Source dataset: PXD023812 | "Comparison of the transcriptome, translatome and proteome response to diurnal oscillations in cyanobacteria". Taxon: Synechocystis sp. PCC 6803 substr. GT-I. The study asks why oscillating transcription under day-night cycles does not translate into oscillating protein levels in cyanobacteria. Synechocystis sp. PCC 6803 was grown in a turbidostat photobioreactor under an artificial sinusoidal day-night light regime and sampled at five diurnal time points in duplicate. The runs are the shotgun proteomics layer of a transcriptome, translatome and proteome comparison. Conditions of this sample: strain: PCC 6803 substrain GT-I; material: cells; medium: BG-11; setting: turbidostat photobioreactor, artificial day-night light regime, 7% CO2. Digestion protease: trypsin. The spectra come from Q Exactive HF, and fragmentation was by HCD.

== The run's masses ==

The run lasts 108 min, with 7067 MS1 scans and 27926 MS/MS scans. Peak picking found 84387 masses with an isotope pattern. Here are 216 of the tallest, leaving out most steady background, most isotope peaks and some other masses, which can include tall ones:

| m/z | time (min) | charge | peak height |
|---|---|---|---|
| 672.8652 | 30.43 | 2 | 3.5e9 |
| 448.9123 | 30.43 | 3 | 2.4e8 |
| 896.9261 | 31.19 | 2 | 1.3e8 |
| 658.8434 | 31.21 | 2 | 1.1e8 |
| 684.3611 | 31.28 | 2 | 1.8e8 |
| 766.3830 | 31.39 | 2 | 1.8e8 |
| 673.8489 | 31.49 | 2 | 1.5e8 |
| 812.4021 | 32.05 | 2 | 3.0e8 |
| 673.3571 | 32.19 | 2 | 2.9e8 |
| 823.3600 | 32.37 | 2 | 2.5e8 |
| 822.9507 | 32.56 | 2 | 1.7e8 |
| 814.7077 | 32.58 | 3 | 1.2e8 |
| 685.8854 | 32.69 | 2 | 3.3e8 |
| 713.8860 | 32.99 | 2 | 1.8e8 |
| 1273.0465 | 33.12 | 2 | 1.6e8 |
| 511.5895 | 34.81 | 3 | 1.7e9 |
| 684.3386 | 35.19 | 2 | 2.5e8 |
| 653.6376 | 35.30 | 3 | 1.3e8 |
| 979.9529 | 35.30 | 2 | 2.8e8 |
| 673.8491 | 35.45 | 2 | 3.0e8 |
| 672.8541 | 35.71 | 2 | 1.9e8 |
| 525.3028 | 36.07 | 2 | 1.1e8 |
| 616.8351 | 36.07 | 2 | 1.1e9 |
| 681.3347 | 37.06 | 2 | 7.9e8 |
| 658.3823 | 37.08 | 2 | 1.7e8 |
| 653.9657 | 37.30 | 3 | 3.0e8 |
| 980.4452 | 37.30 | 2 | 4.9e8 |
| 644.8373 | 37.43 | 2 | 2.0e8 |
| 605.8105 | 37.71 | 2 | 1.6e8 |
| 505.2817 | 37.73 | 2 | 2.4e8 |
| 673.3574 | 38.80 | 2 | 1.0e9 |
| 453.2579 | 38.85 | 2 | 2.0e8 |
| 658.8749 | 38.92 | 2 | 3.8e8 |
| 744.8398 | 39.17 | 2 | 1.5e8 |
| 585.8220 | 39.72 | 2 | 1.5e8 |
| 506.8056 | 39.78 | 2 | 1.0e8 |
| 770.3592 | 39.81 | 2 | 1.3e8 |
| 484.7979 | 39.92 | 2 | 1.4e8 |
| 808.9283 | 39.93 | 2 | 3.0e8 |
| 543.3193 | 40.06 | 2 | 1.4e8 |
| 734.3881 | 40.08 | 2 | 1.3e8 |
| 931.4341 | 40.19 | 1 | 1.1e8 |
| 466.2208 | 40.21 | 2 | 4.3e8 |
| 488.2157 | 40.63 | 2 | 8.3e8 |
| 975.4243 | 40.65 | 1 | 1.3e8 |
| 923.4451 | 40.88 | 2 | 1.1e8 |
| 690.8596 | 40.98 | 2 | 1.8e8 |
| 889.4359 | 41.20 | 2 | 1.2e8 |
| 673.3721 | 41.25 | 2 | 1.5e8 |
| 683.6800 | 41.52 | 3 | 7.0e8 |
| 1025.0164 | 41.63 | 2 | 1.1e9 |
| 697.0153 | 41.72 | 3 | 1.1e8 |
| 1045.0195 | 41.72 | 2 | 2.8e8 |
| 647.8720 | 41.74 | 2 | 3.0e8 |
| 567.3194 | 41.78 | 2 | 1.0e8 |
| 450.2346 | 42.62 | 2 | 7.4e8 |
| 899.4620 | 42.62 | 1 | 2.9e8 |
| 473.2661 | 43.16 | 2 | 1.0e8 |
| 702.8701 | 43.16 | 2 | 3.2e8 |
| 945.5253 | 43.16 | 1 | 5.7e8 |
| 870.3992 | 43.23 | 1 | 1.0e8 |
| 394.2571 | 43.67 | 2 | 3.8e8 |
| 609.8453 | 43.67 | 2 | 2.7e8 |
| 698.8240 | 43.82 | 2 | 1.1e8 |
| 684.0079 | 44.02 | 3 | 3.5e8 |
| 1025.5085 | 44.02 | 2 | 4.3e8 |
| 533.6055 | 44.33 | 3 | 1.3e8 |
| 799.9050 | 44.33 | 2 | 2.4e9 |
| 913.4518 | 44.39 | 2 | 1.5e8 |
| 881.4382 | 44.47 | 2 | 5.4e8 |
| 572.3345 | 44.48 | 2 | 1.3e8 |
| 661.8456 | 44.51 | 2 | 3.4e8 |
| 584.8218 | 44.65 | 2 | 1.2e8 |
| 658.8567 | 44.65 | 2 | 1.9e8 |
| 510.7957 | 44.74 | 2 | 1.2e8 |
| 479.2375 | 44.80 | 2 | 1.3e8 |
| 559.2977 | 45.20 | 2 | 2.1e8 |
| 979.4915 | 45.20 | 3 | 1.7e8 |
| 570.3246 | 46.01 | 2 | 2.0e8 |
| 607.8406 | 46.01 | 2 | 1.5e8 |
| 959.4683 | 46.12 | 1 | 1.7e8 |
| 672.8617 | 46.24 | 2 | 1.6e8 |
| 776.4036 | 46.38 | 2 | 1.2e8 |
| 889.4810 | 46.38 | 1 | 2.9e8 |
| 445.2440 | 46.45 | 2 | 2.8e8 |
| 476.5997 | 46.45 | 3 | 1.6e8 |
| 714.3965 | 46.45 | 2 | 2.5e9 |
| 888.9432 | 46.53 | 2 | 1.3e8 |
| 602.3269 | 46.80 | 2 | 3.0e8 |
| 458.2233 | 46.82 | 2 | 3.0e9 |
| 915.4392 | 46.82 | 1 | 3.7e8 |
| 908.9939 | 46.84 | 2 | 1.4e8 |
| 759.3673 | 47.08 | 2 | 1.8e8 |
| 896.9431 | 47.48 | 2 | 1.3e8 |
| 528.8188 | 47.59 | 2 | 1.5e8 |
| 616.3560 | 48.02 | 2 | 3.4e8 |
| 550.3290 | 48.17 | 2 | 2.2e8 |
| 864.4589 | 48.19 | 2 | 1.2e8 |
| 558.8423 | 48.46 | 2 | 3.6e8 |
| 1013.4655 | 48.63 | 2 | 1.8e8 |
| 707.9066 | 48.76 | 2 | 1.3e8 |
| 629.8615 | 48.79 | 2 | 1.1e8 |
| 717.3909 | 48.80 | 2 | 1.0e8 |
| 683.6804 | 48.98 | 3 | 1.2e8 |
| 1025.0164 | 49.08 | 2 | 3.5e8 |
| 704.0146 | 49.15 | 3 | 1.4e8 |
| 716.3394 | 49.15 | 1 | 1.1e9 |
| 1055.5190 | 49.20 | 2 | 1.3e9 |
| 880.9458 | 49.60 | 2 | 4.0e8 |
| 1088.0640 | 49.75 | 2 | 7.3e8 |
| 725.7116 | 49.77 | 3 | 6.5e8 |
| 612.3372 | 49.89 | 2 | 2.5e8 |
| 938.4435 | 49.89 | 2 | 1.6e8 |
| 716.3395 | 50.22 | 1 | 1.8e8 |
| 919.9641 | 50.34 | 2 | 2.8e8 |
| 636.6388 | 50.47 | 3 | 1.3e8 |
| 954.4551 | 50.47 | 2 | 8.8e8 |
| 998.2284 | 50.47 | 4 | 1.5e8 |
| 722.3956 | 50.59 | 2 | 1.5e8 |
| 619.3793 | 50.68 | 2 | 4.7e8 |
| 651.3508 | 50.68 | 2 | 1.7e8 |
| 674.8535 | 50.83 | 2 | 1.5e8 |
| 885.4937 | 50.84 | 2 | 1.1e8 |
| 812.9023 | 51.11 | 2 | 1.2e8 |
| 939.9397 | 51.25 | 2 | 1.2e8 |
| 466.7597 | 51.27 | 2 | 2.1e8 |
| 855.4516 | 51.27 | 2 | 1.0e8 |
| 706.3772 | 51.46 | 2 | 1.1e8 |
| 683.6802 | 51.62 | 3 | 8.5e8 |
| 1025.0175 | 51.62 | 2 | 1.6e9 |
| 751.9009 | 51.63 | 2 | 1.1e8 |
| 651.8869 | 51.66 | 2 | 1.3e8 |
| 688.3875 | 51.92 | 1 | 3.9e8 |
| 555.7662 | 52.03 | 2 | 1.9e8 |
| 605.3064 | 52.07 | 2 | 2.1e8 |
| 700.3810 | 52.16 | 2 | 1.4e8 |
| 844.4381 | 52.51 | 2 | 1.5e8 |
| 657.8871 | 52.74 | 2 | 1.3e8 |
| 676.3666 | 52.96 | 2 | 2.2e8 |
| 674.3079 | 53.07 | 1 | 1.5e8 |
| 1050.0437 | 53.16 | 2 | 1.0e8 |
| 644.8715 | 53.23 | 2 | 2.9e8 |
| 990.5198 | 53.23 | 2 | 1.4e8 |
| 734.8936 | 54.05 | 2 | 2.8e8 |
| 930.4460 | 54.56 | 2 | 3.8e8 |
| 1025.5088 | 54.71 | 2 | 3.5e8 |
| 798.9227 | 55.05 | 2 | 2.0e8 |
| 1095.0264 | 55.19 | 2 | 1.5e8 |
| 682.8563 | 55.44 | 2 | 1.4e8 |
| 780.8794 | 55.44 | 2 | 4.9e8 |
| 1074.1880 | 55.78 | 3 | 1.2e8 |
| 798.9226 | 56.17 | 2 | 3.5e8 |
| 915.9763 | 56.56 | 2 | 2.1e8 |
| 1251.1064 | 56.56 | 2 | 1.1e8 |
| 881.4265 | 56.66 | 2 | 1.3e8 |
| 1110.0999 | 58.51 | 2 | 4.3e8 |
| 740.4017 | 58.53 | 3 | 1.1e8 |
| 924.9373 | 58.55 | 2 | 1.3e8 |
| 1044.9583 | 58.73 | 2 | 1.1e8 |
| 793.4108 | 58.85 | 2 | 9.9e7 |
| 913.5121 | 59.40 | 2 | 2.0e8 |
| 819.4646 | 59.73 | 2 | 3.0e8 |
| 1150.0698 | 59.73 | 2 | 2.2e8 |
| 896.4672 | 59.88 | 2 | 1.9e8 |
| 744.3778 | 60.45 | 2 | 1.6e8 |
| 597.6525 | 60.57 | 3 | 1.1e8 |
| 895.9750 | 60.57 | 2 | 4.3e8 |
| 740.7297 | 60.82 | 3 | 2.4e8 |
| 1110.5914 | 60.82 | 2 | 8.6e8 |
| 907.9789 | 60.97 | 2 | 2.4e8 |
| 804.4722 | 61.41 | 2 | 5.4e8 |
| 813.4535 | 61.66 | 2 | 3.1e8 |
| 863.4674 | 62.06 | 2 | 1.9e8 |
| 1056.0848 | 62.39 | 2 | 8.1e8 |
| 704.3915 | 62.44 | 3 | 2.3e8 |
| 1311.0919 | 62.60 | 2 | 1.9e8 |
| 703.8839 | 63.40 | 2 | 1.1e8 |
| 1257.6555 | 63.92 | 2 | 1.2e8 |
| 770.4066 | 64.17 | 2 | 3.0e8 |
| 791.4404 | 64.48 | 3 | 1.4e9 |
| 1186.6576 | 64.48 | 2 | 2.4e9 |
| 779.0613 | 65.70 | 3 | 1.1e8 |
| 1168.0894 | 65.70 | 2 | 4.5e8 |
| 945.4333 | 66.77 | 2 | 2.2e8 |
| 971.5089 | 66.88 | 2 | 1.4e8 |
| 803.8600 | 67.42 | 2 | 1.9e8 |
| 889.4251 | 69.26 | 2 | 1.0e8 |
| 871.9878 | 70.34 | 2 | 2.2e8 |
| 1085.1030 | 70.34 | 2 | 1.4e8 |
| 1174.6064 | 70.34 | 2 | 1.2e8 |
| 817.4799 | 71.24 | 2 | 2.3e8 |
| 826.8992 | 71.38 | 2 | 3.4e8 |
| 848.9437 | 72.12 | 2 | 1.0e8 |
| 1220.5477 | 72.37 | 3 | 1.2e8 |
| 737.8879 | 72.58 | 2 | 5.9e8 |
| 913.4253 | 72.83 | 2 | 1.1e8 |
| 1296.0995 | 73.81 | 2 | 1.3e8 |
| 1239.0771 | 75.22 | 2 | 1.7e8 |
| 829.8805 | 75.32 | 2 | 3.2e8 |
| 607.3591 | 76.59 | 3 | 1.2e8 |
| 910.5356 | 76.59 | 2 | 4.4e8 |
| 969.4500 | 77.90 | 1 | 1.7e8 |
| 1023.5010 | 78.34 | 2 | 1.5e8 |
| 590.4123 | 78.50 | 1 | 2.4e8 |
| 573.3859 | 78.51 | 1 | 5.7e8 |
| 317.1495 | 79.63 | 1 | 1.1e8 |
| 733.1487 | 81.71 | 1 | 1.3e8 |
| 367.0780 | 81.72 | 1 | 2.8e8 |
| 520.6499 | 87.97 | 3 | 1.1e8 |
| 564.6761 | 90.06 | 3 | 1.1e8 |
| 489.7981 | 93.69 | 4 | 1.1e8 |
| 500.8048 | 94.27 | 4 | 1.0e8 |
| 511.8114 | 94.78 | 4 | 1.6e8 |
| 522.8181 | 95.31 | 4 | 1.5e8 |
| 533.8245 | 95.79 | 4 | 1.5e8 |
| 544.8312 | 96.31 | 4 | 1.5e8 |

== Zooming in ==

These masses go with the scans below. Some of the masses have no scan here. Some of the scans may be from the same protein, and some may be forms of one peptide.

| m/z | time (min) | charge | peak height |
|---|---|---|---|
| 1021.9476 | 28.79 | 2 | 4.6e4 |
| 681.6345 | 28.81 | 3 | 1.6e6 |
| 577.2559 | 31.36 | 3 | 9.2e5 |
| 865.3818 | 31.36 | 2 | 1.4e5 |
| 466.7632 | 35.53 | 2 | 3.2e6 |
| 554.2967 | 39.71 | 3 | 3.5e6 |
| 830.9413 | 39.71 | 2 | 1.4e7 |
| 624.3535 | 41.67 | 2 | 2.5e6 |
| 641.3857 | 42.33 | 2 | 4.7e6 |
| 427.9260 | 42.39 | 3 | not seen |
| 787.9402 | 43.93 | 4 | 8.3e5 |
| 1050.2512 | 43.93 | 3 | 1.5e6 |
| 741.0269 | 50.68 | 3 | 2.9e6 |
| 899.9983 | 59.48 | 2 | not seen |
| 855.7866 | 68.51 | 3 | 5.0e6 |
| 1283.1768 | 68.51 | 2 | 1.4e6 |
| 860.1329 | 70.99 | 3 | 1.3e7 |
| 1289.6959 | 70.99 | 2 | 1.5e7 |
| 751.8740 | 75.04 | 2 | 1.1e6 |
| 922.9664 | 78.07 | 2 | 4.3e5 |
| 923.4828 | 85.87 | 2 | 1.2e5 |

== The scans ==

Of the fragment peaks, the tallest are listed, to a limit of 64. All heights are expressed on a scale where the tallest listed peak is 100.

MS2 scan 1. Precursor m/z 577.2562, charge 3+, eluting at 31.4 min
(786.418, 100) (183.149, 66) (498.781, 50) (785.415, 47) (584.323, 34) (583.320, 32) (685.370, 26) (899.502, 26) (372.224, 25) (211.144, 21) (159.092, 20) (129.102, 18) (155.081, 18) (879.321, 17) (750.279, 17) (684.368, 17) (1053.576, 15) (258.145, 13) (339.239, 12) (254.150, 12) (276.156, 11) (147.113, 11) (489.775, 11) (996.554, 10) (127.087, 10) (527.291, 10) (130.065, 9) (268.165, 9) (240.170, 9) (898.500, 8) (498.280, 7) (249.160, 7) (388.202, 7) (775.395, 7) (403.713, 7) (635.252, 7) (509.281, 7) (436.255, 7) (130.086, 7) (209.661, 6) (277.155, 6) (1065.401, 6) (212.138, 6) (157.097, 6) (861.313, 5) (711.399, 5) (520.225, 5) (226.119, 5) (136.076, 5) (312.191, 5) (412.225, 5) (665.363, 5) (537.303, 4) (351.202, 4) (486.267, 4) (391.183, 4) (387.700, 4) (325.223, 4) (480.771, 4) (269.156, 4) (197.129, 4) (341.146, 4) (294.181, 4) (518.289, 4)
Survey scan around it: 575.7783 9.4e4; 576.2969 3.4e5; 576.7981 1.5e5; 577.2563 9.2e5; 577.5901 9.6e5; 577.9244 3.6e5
Matches: {"(+26.02)-LGKPDQWEDDEDEK": "85%"}
Source protein: Translation initiation factor IF-2 (infB, P72689)
Peak assignments:
y1-H2O: 129.102
y1-NH3: 130.086
y1: 147.113
Imm-W: 159.092
b2: 197.129
y2-H2O: 258.145
b5^2: 269.156
y2: 276.156
b3: 325.223
y3: 391.183
y4: 520.225
b5: 537.303
y5: 635.252
b6: 665.363
y6: 750.279
y7-H2O: 861.313
y7: 879.321
y8: 1065.401

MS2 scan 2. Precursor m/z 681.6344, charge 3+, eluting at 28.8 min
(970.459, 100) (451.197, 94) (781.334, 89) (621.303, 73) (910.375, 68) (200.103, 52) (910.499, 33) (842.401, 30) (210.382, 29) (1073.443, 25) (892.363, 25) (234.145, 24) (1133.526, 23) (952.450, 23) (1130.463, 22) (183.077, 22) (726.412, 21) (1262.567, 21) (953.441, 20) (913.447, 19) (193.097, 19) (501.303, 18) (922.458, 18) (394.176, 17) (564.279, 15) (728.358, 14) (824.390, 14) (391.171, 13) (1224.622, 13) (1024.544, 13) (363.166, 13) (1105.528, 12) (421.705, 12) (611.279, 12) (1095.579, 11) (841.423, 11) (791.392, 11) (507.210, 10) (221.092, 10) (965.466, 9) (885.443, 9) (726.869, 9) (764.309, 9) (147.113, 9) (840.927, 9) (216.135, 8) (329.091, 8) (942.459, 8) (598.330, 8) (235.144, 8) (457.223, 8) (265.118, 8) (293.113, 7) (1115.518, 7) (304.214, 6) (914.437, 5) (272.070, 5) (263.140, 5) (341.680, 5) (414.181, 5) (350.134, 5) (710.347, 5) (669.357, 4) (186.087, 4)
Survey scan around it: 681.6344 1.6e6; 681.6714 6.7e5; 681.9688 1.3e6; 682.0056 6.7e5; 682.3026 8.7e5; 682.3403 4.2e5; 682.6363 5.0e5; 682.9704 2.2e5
Matches: {"EDVREVNAGYEC(+57.02)GIGC(+57.02)SK": "99%"}
Source protein: Translation initiation factor IF-2 (infB, P72689)
Peak assignments:
y1: 147.113
NA internal: 186.087
GY-CO internal: 193.097
y2-H2O: 216.135
GY internal: 221.092
y2: 234.145
YE-CO internal: 265.118
YE internal: 293.113
GYE internal: 350.134
y7^2: 391.171
y3: 394.176
b7^2: 421.705
y4: 451.197
b8^2: 457.223
y5: 564.279
b5-H2O: 611.279
y6: 621.303
b6-H2O: 710.347
b6: 728.358
y7-NH3: 764.309
y7: 781.334
b7-H2O: 824.390
b7: 842.401
a8: 885.443
y8-H2O: 892.363
y8: 910.375
b8: 913.447
a9: 942.459
b9-H2O: 952.450
b9-NH3: 953.441
b9: 970.459
y9: 1073.443
a10: 1105.528
b10-H2O: 1115.518
y10: 1130.463
b10: 1133.526
b11: 1262.567
Further peaks fit a co-eluting peptide: AQYVEDIEANPSPQPEKK [z=3] - b2 200.103, b3 363.166, y4 501.303, y6 726.412, y8 910.499, y9 1024.544, y10 1095.579, y11 1224.622

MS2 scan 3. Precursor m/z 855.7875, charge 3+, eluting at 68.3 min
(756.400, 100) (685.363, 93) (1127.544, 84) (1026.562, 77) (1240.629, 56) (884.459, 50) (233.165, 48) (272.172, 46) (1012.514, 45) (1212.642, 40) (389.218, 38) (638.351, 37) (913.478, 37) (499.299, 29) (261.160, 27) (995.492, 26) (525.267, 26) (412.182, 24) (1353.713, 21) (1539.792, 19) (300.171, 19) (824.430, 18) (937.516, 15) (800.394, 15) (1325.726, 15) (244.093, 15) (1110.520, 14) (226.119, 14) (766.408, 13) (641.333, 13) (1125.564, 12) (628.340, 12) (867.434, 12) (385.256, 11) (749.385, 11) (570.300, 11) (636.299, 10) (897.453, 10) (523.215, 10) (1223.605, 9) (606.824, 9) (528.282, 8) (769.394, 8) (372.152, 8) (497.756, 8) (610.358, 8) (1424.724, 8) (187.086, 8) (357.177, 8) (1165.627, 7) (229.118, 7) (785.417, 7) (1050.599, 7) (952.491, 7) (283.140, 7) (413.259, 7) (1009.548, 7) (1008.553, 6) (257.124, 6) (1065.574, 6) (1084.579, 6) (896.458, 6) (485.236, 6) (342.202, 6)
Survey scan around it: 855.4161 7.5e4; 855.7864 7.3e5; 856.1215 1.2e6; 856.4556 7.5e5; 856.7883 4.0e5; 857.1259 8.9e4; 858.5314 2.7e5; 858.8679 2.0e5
Matches: {"FIQPQGELIWLLDQQAGENLRP": "99%"}
Source protein: 6-phosphogluconolactonase (pgl, P74618)
Peak assignments:
QP internal: 226.119
LD internal: 229.118
a2: 233.165
DQ internal: 244.093
QQ internal: 257.124
b2: 261.160
y2: 272.172
PQG internal: 283.140
IW internal: 300.171
LLD internal: 342.202
LDQ internal: 357.177
DQQ internal: 372.152
y3: 385.256
b3: 389.218
PQGE internal: 412.182
LDQQ internal: 485.236
y9-H2O^2: 497.756
y4: 499.299
PQGEL internal: 525.267
WLLD internal: 528.282
y5: 628.340
PQGELI internal: 638.351
y6: 685.363
y7: 756.400
b7: 800.394
y8-NH3: 867.434
y8: 884.459
b8-NH3: 896.458
b8: 913.478
y9-NH3: 995.492
b9-H2O: 1008.553
b9-H2O 13C: 1009.548
y9: 1012.514
b9: 1026.562
y10-NH3: 1110.520
y10: 1127.544
b10: 1212.642
y11-NH3: 1223.605
y11: 1240.629
b11: 1325.726
y12: 1353.713
y13: 1539.792

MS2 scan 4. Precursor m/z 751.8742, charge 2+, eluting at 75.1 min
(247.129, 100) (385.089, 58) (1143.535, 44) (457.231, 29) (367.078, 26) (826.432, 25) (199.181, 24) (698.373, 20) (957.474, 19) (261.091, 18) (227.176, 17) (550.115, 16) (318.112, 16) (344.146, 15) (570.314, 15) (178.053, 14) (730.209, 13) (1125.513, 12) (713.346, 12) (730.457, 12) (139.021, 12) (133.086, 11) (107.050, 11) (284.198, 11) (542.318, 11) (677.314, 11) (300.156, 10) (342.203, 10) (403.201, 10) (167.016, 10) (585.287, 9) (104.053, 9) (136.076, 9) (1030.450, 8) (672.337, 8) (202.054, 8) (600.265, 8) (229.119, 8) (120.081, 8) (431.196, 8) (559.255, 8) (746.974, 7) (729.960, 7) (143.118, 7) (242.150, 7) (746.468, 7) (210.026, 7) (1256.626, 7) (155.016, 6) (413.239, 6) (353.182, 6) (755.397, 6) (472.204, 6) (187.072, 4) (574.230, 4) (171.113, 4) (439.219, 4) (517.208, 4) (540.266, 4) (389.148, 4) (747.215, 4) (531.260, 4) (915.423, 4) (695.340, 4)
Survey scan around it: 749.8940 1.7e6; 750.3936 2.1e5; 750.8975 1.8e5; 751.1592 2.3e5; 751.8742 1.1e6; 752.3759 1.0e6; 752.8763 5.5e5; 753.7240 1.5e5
Matches: {"LLDDIQGAMEGLLD": "99%"}
Source protein: Translation initiation factor IF-2 (infB, P72689)
Peak assignments:
Imm-M: 104.053
GL-CO internal: 143.118
GL internal: 171.113
EG internal: 187.072
a2: 199.181
b2: 227.176
y2-H2O: 229.119
IQ internal: 242.150
y2: 247.129
ME internal: 261.091
GLL internal: 284.198
EGL internal: 300.156
MEG internal: 318.112
b3: 342.203
LDD internal: 344.146
GAME internal: 389.148
EGLL internal: 413.239
MEGL internal: 431.196
b4-H2O: 439.219
b4: 457.231
DDIQ internal: 472.204
a5: 542.318
b5: 570.314
y6: 677.314
b6: 698.373
b7: 755.397
b8: 826.432
y9-H2O: 915.423
b9: 957.474
b11: 1143.535
b12: 1256.626

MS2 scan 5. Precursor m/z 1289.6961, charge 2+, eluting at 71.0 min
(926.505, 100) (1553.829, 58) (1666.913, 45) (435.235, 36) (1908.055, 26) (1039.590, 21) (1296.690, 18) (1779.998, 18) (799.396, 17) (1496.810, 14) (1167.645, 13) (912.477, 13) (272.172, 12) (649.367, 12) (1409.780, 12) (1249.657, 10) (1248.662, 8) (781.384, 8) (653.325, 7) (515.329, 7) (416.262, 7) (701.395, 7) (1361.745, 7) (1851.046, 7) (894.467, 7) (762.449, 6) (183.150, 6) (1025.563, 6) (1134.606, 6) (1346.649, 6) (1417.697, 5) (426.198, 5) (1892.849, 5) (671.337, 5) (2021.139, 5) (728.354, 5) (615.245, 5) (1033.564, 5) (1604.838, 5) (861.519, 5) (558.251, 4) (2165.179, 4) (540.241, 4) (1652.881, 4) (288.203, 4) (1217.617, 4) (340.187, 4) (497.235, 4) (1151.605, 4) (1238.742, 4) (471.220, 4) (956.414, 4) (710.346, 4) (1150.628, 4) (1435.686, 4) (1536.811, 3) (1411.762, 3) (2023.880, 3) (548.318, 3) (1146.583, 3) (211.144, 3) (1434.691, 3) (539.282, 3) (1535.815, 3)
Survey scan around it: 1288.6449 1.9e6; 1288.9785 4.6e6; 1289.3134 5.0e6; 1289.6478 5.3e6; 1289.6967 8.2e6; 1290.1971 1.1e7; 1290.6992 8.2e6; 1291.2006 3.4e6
Matches: {"ADVQGSLGAILGSLEQLPQGEVQIR": "99%"}
Source protein: Translation initiation factor IF-2 (infB, P72689)
Peak assignments:
LP-CO internal: 183.150
LP internal: 211.144
y2: 288.203
y3: 416.262
b5: 471.220
y4: 515.329
b6-H2O: 540.241
b6: 558.251
b7-H2O: 653.325
b7: 671.337
y6: 701.395
b8-H2O: 710.346
b8: 728.354
b9-H2O: 781.384
b9: 799.396
b10-H2O: 894.467
b10: 912.477
y8: 926.505
b11: 1025.563
y9: 1039.590
y10-NH3: 1150.628
b13-H2O: 1151.605
y10: 1167.645
y11: 1296.690
y12: 1409.780
y13: 1496.810
y14-H2O: 1535.815
y14-NH3: 1536.811
y14: 1553.829
b17: 1652.881
y15: 1666.913
y16: 1779.998
y17: 1851.046
y18: 1908.055
y19: 2021.139
y21: 2165.179
Further peaks fit a co-eluting peptide: IAPIFFNTAEDSGALPIEC(+57.02)DVNQLNTGDVITIYPR [z=3] - y2 272.172, y3 435.235, y4 548.318, y5 649.367, y6 762.449, y7 861.519, y9 1033.564, y11 1248.662, y12 1361.745, b14 1434.691

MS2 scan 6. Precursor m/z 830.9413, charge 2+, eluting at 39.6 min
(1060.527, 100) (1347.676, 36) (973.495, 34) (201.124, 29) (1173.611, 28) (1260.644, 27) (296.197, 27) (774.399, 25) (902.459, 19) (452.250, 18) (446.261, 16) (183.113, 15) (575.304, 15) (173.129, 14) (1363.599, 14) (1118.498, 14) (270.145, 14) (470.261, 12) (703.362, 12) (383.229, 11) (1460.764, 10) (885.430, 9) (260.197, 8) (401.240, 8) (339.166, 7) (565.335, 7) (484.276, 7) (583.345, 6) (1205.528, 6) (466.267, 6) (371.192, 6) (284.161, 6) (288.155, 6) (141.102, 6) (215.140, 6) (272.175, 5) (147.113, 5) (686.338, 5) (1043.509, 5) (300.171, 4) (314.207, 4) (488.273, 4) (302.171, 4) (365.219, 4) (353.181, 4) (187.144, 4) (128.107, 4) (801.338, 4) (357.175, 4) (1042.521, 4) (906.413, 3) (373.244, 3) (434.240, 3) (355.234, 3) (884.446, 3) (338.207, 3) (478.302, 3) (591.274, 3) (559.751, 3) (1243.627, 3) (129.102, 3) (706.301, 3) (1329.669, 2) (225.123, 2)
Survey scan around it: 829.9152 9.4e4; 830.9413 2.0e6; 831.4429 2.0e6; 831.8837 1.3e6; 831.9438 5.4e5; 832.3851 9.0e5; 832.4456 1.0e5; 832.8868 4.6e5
Matches: {"VTLSSISAQAQEGELK": "99%"}
Source protein: Translation initiation factor IF-2 (infB, P72689)
Peak assignments:
y1-H2O: 129.102
y1: 147.113
a2: 173.129
b2-H2O: 183.113
TL-CO internal: 187.144
b2: 201.124
TL internal: 215.140
y2: 260.197
LSS-H2O internal: 270.145
TLS-H2O internal: 284.161
LSS internal: 288.155
b3-H2O: 296.197
TLS internal: 302.171
b3: 314.207
a4: 373.244
b4-H2O: 383.229
b4: 401.240
y4: 446.261
b5-H2O: 470.261
b5: 488.273
y5: 575.304
b6-H2O: 583.345
y6-NH3: 686.338
y6: 703.362
y7: 774.399
y8-H2O: 884.446
y8-NH3: 885.430
y8: 902.459
y9: 973.495
y10-H2O: 1042.521
y10-NH3: 1043.509
y10: 1060.527
y11: 1173.611
y12-NH3: 1243.627
y12: 1260.644
y13-H2O: 1329.669
y13: 1347.676
y14: 1460.764
Further peaks fit a co-eluting peptide: IWGTSPDSIDTAEDR [z=2] - b2 300.171, y5 591.274, y6 706.301, y8 906.413, y10 1118.498, y11 1205.528, y13 1363.599

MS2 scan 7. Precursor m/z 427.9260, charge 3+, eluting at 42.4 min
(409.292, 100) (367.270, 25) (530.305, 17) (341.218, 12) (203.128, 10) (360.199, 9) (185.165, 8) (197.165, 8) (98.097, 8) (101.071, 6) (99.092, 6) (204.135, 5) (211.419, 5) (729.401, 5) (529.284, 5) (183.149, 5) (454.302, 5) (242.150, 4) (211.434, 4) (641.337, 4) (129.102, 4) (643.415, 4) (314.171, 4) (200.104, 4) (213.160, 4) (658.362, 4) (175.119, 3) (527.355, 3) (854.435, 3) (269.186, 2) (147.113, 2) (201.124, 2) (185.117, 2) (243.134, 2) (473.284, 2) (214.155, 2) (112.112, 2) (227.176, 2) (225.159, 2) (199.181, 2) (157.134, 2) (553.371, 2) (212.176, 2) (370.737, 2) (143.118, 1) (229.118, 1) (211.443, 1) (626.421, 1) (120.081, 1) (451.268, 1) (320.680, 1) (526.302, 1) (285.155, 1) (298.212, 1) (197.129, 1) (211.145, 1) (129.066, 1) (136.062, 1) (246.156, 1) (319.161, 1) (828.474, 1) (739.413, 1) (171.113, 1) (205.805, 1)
Matches: {"VIQLVAQGLANR": "99%"}
Source protein: NarL subfamily (slr1909, P73104)
Peak assignments:
Imm-Q: 101.071
y1: 175.119
a2: 185.165
b2: 213.160
GLA internal: 242.150
b3: 341.218
y3: 360.199
b4: 454.302
y4: 473.284
y5: 530.305
b5: 553.371
y6-NH3: 641.337
y6: 658.362
y7: 729.401
y8: 828.474

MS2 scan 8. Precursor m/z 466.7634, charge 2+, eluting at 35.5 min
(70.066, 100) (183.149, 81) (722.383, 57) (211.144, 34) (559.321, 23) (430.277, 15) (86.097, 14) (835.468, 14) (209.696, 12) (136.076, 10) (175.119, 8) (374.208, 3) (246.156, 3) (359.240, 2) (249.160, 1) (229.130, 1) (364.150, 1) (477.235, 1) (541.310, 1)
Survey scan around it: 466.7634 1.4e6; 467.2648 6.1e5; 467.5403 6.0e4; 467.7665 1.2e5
Matches: {"PLYEALAR": "99%"}
Source protein: 6-phosphogluconolactonase (pgl, P74618)
Peak assignments:
Imm-P: 70.066
Imm-L/I: 86.097
Imm-Y: 136.076
y1: 175.119
a2: 183.149
b2: 211.144
y2-NH3: 229.130
y2: 246.156
y3: 359.240
YEA internal: 364.150
b3: 374.208
y4: 430.277
LYEA internal: 477.235
y5-H2O: 541.310
y5: 559.321
y6: 722.383
y7: 835.468

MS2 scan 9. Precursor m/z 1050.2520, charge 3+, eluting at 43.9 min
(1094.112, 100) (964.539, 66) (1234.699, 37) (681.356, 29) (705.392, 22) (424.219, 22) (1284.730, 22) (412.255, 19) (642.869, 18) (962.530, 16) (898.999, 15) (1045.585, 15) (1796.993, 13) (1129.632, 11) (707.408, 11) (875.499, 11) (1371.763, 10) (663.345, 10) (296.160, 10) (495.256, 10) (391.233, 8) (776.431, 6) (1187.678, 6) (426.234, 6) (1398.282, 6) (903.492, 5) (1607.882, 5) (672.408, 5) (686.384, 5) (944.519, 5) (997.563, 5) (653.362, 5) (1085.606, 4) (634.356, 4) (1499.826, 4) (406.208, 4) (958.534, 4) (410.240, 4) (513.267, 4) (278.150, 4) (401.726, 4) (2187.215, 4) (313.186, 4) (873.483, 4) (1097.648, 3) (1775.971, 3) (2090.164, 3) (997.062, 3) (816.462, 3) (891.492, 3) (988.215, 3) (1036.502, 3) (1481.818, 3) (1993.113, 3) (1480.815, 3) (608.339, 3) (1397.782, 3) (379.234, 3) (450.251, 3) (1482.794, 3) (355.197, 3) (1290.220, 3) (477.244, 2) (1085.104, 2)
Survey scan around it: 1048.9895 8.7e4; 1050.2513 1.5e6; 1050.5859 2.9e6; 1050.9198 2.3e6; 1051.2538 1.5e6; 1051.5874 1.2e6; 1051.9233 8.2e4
Matches: {"SVAPPTQPLAPPPVPSLQSPPSKPAPPTPPAK": "90%"}
Source protein: Translation initiation factor IF-2 (infB, P72689)
Peak assignments:
PPT-H2O internal: 278.150
PPT internal: 296.160
PSK internal: 313.186
b4: 355.197
PLAP internal: 379.234
PPPV internal: 391.233
QPLA internal: 410.240
y4: 412.255
PPTQ internal: 424.219
PSLQ internal: 426.234
PSLQS internal: 513.267
PTQPLA internal: 608.339
y13-NH3^2: 634.356
y13^2: 642.869
a7: 653.362
b7-H2O: 663.345
b7: 681.356
y14^2: 686.384
y7: 707.408
b9-H2O: 873.483
y9: 875.499
b9: 891.492
y18^2: 898.999
b10-H2O: 944.519
b10: 962.530
y29^3: 964.539
y30^3: 988.215
y20^2: 997.062
y20^2 13C: 997.563
y21^2: 1045.585
y22-H2O^2: 1085.104
y22-NH3^2: 1085.606
y22^2: 1094.112
y23^2: 1129.632
y12: 1187.678
y25^2: 1234.699
y13: 1284.730
y26-NH3^2: 1290.220
y14: 1371.763
y28^2: 1397.782
y28^2 13C: 1398.282
y30^2: 1481.818
y15-NH3: 1482.794
y15: 1499.826
y18: 1796.993
y20: 1993.113
y21: 2090.164
y22: 2187.215

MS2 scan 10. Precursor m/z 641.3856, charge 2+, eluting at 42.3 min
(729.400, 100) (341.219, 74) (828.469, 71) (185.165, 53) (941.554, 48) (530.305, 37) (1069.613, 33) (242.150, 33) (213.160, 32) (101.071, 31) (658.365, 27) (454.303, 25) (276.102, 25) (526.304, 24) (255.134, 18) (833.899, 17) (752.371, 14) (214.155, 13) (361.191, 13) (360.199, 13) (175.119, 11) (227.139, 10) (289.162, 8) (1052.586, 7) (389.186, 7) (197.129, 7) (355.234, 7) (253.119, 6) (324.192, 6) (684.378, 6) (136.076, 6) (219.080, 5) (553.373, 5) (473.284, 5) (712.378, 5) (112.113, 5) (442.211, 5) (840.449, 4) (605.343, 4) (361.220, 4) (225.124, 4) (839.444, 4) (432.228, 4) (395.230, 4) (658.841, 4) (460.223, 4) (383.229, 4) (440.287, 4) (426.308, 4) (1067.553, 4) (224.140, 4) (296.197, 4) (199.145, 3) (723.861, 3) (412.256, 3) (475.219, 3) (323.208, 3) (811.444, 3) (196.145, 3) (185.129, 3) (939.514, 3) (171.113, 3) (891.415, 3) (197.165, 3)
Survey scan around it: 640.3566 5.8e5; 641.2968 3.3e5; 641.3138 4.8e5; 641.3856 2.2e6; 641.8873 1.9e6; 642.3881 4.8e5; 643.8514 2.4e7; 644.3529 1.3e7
Same neutral mass as scan 7, at another charge and at about the same time. Recurring here: scan 7's b5, y1, y3, y4, y5, y6, y7 and y8.
Matches: {"VIQLVAQGLANR": "99%"}
Source protein: NarL subfamily (slr1909, P73104)
Peak assignments:
Imm-Q: 101.071
VA internal: 171.113
y1: 175.119
LA internal: 185.129
a2: 185.165
b2: 213.160
IQ-CO internal: 214.155
IQ internal: 242.150
y2: 289.162
b3-H2O: 323.208
b3-NH3: 324.192
b3: 341.219
IQL internal: 355.234
y3: 360.199
QLVA internal: 412.256
a4: 426.308
b4: 454.303
y4: 473.284
y5: 530.305
b5: 553.373
y6: 658.365
y7-NH3: 712.378
y7: 729.400
y8-NH3: 811.444
y8: 828.469
y9: 941.554
y10-NH3: 1052.586
y10: 1069.613

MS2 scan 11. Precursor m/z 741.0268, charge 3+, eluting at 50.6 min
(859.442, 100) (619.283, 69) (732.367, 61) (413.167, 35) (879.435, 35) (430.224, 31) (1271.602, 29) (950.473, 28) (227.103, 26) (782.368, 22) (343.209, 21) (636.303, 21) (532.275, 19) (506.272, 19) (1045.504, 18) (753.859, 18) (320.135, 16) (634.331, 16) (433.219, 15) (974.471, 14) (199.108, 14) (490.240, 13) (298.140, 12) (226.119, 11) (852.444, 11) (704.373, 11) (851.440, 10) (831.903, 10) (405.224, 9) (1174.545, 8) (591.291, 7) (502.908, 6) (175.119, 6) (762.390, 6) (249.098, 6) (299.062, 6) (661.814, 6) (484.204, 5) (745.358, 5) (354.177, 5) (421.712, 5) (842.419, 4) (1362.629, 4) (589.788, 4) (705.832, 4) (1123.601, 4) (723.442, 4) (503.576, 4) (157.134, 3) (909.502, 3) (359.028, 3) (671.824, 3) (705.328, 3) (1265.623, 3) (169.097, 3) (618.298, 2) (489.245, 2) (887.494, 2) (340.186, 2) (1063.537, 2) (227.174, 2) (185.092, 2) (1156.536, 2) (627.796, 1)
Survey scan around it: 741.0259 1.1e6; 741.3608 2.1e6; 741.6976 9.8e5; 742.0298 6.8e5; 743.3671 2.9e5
Matches: {"(-17.03)-QHALGEIFAPEADPQQYPAR": "99%"}
Source protein: 6-phosphogluconolactonase (pgl, P74618)
Peak assignments:
AP internal: 169.097
y1: 175.119
PE-CO internal: 199.108
PQ internal: 226.119
PE internal: 227.103
b2: 249.098
APE internal: 298.140
b3: 320.135
y3: 343.209
PQQ internal: 354.177
a4: 405.224
PEAD internal: 413.167
y7-NH3^2: 421.712
y7^2: 430.224
b4: 433.219
y4-NH3: 489.245
b5: 490.240
y4: 506.272
a6: 591.291
b6: 619.283
y11-NH3^2: 627.796
y5: 634.331
y11^2: 636.303
y12^2: 671.824
a7: 704.373
b7: 732.367
y13^2: 745.358
y6: 762.390
y7-NH3: 842.419
a8: 851.440
y7: 859.442
b8: 879.435
b9: 950.473
y8: 974.471
y9: 1045.504
y10-H2O: 1156.536
y10: 1174.545
y11: 1271.602
b13: 1362.629

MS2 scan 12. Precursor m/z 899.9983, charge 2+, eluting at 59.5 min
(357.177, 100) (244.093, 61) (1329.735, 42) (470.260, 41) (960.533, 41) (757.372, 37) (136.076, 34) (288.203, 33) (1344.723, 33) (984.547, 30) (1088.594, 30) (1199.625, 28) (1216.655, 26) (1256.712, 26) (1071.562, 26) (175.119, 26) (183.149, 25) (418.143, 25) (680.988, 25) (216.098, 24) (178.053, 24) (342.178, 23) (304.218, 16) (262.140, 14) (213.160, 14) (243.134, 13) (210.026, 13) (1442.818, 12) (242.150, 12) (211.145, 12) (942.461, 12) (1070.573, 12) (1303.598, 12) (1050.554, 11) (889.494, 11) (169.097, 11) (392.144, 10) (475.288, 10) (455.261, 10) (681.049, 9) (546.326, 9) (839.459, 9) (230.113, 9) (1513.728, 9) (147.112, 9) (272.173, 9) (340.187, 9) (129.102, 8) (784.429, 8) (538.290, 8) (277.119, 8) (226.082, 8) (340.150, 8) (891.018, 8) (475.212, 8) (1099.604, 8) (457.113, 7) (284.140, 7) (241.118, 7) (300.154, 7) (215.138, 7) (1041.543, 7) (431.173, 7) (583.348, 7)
Matches: {"NELLLQQATELATNLK": "99%"}
Source protein: Na(+)/H(+) antiporter NhaS5 (nhaS5, Q55736)
Peak assignments:
y1-H2O: 129.102
y1: 147.112
EL-CO internal: 215.138
a2: 216.098
b2-H2O: 226.082
LQ internal: 242.150
EL internal: 243.134
b2: 244.093
b3-NH3: 340.150
b3: 357.177
b4: 470.260
y4: 475.288
y5: 546.326
b5: 583.348
b7: 839.459
y8: 889.494
y9: 960.533
y10-H2O: 1070.573
y10-NH3: 1071.562
y10: 1088.594
y11-NH3: 1199.625
y11: 1216.655
y12: 1329.735
y13: 1442.818

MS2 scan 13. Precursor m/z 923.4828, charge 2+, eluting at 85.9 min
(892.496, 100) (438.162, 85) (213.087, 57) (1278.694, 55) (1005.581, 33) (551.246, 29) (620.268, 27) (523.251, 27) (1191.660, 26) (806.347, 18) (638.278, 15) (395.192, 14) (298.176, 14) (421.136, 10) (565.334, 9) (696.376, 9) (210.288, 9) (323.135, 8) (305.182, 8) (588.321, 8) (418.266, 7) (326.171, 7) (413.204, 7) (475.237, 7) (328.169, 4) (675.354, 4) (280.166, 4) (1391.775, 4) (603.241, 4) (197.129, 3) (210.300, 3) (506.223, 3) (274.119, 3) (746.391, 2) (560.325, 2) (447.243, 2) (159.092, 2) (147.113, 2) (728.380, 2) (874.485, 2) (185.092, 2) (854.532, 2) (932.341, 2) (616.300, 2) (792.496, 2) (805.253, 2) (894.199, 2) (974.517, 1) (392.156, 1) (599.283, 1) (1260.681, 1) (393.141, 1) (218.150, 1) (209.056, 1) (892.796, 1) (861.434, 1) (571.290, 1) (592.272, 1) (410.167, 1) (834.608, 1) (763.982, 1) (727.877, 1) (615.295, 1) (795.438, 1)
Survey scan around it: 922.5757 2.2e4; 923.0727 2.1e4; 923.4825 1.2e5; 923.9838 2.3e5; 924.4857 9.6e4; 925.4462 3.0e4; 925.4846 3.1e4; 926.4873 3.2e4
Matches: {"QNPDISWIPVMFLSAK": "99%"}
Source protein: NarL subfamily (slr1909, P73104)
Peak assignments:
y1: 147.113
Imm-W: 159.092
PD-CO internal: 185.092
PV internal: 197.129
PD internal: 213.087
y2: 218.150
SW internal: 274.119
y3: 305.182
b3-NH3: 323.135
PDI internal: 326.171
PVM internal: 328.169
PDIS internal: 413.204
y4: 418.266
b4-NH3: 438.162
PVMF internal: 475.237
b5-NH3: 551.246
y5: 565.334
PVMFL internal: 588.321
PDISW internal: 599.283
b6-NH3: 638.278
PVMFLS internal: 675.354
y6: 696.376
y7: 795.438
y8-H2O: 874.485
y8: 892.496
y9: 1005.581
y10: 1191.660
y11-H2O: 1260.681
y11: 1278.694
y12: 1391.775

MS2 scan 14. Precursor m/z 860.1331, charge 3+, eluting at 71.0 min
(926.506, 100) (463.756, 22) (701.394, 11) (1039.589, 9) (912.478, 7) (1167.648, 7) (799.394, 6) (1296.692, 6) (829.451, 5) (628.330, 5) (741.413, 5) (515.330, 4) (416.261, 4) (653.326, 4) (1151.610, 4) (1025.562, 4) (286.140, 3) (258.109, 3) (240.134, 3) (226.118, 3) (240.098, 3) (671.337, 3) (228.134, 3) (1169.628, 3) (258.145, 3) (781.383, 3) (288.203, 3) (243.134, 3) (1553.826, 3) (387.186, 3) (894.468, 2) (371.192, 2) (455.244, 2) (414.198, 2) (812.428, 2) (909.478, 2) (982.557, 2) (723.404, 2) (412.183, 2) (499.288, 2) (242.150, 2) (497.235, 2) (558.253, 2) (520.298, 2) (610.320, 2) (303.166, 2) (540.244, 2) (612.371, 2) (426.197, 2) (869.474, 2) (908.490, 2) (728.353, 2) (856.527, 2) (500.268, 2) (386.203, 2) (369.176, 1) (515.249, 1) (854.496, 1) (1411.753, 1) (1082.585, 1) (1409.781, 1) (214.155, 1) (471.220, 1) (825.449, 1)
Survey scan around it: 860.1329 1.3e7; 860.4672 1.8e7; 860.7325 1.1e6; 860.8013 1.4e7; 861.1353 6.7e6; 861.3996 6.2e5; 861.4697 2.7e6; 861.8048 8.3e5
The same neutral mass as scan 5, at another charge and at about the same time. The peaks in common include scan 5's y4, y6, y8, y9, y10, y11, y12 and y14.
Matches: {"ADVQGSLGAILGSLEQLPQGEVQIR": "99%"}
Source protein: Translation initiation factor IF-2 (infB, P72689)
Peak assignments:
QL-CO internal: 214.155
PQ internal: 226.118
VQ internal: 228.134
EQ-H2O internal: 240.098
QL internal: 242.150
LE internal: 243.134
EQ internal: 258.109
a3: 258.145
b3: 286.140
y2: 288.203
LEQ internal: 371.192
a4: 386.203
GSLE internal: 387.186
PQGE internal: 412.183
b4: 414.198
y3: 416.261
y8-NH3^2: 455.244
y8^2: 463.756
b5: 471.220
y4: 515.330
y9^2: 520.298
b6-H2O: 540.244
b6: 558.253
b7-H2O: 653.326
b7: 671.337
y6: 701.394
b8: 728.353
b9-H2O: 781.383
b9: 799.394
y7-NH3: 812.428
y15-NH3^2: 825.449
y7: 829.451
b10-H2O: 894.468
y8-H2O: 908.490
y8-NH3: 909.478
b10: 912.478
y8: 926.506
b11: 1025.562
y9: 1039.589
b12: 1082.585
b13-H2O: 1151.610
y10: 1167.648
y11: 1296.692
y12: 1409.781
b15: 1411.753
y14: 1553.826

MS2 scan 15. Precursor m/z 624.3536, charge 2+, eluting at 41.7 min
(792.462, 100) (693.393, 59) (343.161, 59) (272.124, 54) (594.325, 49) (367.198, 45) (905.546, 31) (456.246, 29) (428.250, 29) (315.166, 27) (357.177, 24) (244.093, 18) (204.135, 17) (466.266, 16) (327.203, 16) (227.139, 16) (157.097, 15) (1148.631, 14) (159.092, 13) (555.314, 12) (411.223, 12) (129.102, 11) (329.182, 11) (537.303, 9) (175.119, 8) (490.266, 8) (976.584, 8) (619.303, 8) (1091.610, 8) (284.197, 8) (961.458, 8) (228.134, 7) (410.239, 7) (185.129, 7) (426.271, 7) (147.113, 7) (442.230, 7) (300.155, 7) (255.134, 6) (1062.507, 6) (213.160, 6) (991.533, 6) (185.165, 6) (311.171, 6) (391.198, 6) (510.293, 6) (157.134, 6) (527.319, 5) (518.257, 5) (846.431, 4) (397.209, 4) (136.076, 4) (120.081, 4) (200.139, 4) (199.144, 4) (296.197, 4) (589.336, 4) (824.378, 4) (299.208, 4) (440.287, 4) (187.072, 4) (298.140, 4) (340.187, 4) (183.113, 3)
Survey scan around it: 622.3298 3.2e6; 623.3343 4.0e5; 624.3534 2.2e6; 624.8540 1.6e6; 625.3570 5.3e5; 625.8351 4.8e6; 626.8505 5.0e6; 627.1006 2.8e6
Matches: {"VGDAIVVGAVYGK": "99%"}
Source protein: Translation initiation factor IF-2 (infB, P72689)
Peak assignments:
a2: 129.102
Imm-Y: 136.076
y1: 147.113
b2: 157.097
AI-CO internal: 157.134
AI internal: 185.129
IV-CO internal: 185.165
DA internal: 187.072
VV internal: 199.144
y2: 204.135
IV internal: 213.160
VGA internal: 228.134
GDA internal: 244.093
b3: 272.124
AIV internal: 284.197
DAI internal: 300.155
a4: 315.166
VVGA internal: 327.203
b4: 343.161
GDAI internal: 357.177
y3: 367.198
GAVY internal: 391.198
a5: 428.250
b5: 456.246
y4: 466.266
a6: 527.319
y5: 537.303
b6: 555.314
y6: 594.325
y7: 693.393
y8: 792.462
y9: 905.546
y10: 976.584
y11: 1091.610
y12: 1148.631

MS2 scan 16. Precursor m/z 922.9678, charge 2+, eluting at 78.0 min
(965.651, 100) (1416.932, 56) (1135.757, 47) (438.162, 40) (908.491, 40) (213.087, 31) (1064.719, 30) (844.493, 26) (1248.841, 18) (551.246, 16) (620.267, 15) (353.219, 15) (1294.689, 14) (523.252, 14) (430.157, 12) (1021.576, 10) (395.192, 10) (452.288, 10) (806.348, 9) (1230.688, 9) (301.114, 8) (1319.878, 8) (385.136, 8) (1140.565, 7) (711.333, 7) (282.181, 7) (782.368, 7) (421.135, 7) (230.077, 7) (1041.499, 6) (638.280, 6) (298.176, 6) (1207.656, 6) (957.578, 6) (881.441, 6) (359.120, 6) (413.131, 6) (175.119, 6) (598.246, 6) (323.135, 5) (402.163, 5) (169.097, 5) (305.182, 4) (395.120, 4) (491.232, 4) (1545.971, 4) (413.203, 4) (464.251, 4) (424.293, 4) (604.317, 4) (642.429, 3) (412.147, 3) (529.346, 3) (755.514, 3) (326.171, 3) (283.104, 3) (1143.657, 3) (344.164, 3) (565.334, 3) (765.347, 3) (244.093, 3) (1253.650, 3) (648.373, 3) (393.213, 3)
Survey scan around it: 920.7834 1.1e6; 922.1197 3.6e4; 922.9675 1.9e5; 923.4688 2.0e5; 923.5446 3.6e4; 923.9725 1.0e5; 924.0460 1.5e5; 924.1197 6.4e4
Matches: {"(-17.03)-QNPDISWIPVM(+15.99)FLSAK": "99%"}
Source protein: NarL subfamily (slr1909, P73104)
Peak assignments:
y3: 305.182
b3: 323.135
PDI internal: 326.171
PVM(+15.99) internal: 344.164
PDIS internal: 413.203
b4-NH3: 421.135
b4: 438.162
PVM(+15.99)F internal: 491.232
a5: 523.252
b5: 551.246
y5: 565.334
PVM(+15.99)FL internal: 604.317
b6-H2O: 620.267
b6: 638.280
y6-CH4SO: 648.373
b7-H2O: 806.348
y8-CH4SO: 844.493
y8: 908.491
y9-CH4SO: 957.578
y9: 1021.576
y10-CH4SO: 1143.657
y10: 1207.656
y11-CH4SO: 1230.688
y11: 1294.689

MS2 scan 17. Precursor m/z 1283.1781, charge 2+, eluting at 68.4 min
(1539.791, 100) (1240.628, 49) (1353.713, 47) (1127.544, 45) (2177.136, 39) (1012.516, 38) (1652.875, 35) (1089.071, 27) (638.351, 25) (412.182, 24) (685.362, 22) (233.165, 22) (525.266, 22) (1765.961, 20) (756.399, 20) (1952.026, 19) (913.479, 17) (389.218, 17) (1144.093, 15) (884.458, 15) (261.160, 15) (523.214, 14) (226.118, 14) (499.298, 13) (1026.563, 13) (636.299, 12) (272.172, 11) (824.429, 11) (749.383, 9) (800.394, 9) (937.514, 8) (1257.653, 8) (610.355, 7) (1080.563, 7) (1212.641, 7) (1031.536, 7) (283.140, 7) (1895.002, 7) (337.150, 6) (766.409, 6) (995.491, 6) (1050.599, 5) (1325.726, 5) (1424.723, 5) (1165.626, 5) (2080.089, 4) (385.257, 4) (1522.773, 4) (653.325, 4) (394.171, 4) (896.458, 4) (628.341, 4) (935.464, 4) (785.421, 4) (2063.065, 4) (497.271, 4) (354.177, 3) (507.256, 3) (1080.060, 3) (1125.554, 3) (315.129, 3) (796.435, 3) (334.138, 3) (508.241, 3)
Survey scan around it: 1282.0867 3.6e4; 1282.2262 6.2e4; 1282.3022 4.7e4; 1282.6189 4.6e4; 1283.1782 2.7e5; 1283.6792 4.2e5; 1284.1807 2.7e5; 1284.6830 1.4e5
The same neutral mass as scan 3, at another charge and at about the same time. Shared peaks include that scan's y6, y7, y8, y9, y10, y11, y12 and y13.
Matches: {"FIQPQGELIWLLDQQAGENLRP": "99%"}
Source protein: 6-phosphogluconolactonase (pgl, P74618)
Peak assignments:
QP internal: 226.118
a2: 233.165
b2: 261.160
y2: 272.172
PQG internal: 283.140
QGE internal: 315.129
QPQ internal: 354.177
y3: 385.257
b3: 389.218
PQGE internal: 412.182
y4: 499.298
PQGEL internal: 525.266
y5: 628.341
PQGELI internal: 638.351
y6: 685.362
y7: 756.399
b7: 800.394
y8: 884.458
b8-NH3: 896.458
b8: 913.479
y9-NH3: 995.491
y9: 1012.516
b9: 1026.563
y18-H2O^2: 1031.536
y19-H2O^2: 1080.060
y19-NH3^2: 1080.563
y19^2: 1089.071
y10: 1127.544
y20-H2O^2: 1144.093
b10: 1212.641
y11: 1240.628
b11: 1325.726
y12: 1353.713
y13-NH3: 1522.773
y13: 1539.791
y14: 1652.875
y15: 1765.961
y16: 1895.002
y17: 1952.026
y18-NH3: 2063.065
y18: 2080.089
y19: 2177.136

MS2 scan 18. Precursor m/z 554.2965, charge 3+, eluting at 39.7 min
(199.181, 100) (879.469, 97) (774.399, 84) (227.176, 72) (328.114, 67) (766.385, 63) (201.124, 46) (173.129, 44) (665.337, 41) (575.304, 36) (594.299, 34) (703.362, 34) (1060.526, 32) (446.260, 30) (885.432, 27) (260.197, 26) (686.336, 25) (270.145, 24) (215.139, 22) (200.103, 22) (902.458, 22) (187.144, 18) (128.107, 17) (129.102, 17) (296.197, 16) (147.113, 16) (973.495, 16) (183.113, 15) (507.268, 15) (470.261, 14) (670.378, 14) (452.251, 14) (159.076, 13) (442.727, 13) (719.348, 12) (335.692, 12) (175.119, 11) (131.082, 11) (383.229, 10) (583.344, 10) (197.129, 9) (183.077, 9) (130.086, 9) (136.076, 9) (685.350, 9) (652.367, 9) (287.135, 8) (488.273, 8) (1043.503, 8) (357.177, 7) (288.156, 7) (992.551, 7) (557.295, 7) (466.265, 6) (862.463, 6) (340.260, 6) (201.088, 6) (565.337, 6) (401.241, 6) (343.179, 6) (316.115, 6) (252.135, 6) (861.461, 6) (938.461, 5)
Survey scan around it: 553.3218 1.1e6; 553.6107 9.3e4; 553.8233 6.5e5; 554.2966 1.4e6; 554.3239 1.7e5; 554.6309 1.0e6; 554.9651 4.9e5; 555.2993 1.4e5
The same neutral mass as scan 6, in a different charge state and at about the same time. Recurring here: that scan's y2, y4, y5, y6, y7, y8, y9 and y10.
Matches: {"VTLSSISAQAQEGELK": "99%"}
Source protein: Translation initiation factor IF-2 (infB, P72689)
Peak assignments:
y1-H2O: 129.102
y1-NH3: 130.086
SA-CO internal: 131.082
y1: 147.113
SA internal: 159.076
a2: 173.129
b2-H2O: 183.113
TL-CO internal: 187.144
TL-H2O internal: 197.129
AQ internal: 200.103
b2: 201.124
TL internal: 215.139
y2: 260.197
SAQ internal: 287.135
y5^2: 288.156
b3-H2O: 296.197
EGE internal: 316.115
y6-H2O^2: 343.179
b4-H2O: 383.229
b4: 401.241
y8-H2O^2: 442.727
y4: 446.260
b5-H2O: 470.261
b5: 488.273
y5-H2O: 557.295
y5: 575.304
b6-H2O: 583.344
y13-H2O^2: 665.337
b7-H2O: 670.378
y6-H2O: 685.350
y6-NH3: 686.336
y6: 703.362
y7: 774.399
y8-NH3: 885.432
y8: 902.458
y9: 973.495
y10-NH3: 1043.503
y10: 1060.526
Further peaks fit a co-eluting peptide: IILTASGGAFR [z=2] - y1 175.119, b2 227.176, b3 340.260, y5 507.268, y6 594.299, y8 766.385, y9 879.469, y10 992.551

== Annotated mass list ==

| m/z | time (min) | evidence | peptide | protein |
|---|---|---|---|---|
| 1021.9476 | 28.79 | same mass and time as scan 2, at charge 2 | EDVREVNAGYEC(+57.02)GIGC(+57.02)SK | infB |
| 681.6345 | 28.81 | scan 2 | EDVREVNAGYEC(+57.02)GIGC(+57.02)SK | infB |
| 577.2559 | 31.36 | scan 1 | (+26.02)-LGKPDQWEDDEDEK | infB |
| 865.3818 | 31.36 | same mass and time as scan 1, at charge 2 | (+26.02)-LGKPDQWEDDEDEK | infB |
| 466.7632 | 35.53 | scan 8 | PLYEALAR | pgl |
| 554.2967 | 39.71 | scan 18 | VTLSSISAQAQEGELK | infB |
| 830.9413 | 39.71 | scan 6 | VTLSSISAQAQEGELK | infB |
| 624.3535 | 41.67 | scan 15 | VGDAIVVGAVYGK | infB |
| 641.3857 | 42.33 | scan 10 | VIQLVAQGLANR | NarL subfamily (P73104) |
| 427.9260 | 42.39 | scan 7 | VIQLVAQGLANR | NarL subfamily (P73104) |
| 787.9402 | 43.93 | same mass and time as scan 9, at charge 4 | SVAPPTQPLAPPPVPSLQSPPSKPAPPTPPAK | infB |
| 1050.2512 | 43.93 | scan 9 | SVAPPTQPLAPPPVPSLQSPPSKPAPPTPPAK | infB |
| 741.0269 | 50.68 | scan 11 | (-17.03)-QHALGEIFAPEADPQQYPAR | pgl |
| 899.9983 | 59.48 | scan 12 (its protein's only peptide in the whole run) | NELLLQQATELATNLK | nhaS5 (rests on one peptide) |
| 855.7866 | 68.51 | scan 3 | FIQPQGELIWLLDQQAGENLRP | pgl |
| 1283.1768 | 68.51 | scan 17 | FIQPQGELIWLLDQQAGENLRP | pgl |
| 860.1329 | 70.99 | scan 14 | ADVQGSLGAILGSLEQLPQGEVQIR | infB |
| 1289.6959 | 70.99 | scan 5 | ADVQGSLGAILGSLEQLPQGEVQIR | infB |
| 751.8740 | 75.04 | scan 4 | LLDDIQGAMEGLLD | infB |
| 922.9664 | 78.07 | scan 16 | (-17.03)-QNPDISWIPVM(+15.99)FLSAK | NarL subfamily (P73104) |
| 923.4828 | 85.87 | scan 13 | QNPDISWIPVMFLSAK | NarL subfamily (P73104) |

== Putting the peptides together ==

- Scans 1, 2, 4, 5, 6, 9, 14, 15 and 18: 7 peptides of Translation initiation factor IF-2 (infB, P72689). These scans cover residues 143-174, 302-315, 701-713, 783-798, 806-830, 885-898 and 960-977 of its 1001 residues.
- Scans 3, 8, 11 and 17: 3 peptides of 6-phosphogluconolactonase (pgl, P74618). These scans cover residues 48-55 and 199-240 of its 240 residues.
- Scans 7, 10, 13 and 16: 2 peptides of NarL subfamily (slr1909, P73104). These scans cover residues 75-90 and 160-171 of its 213 residues.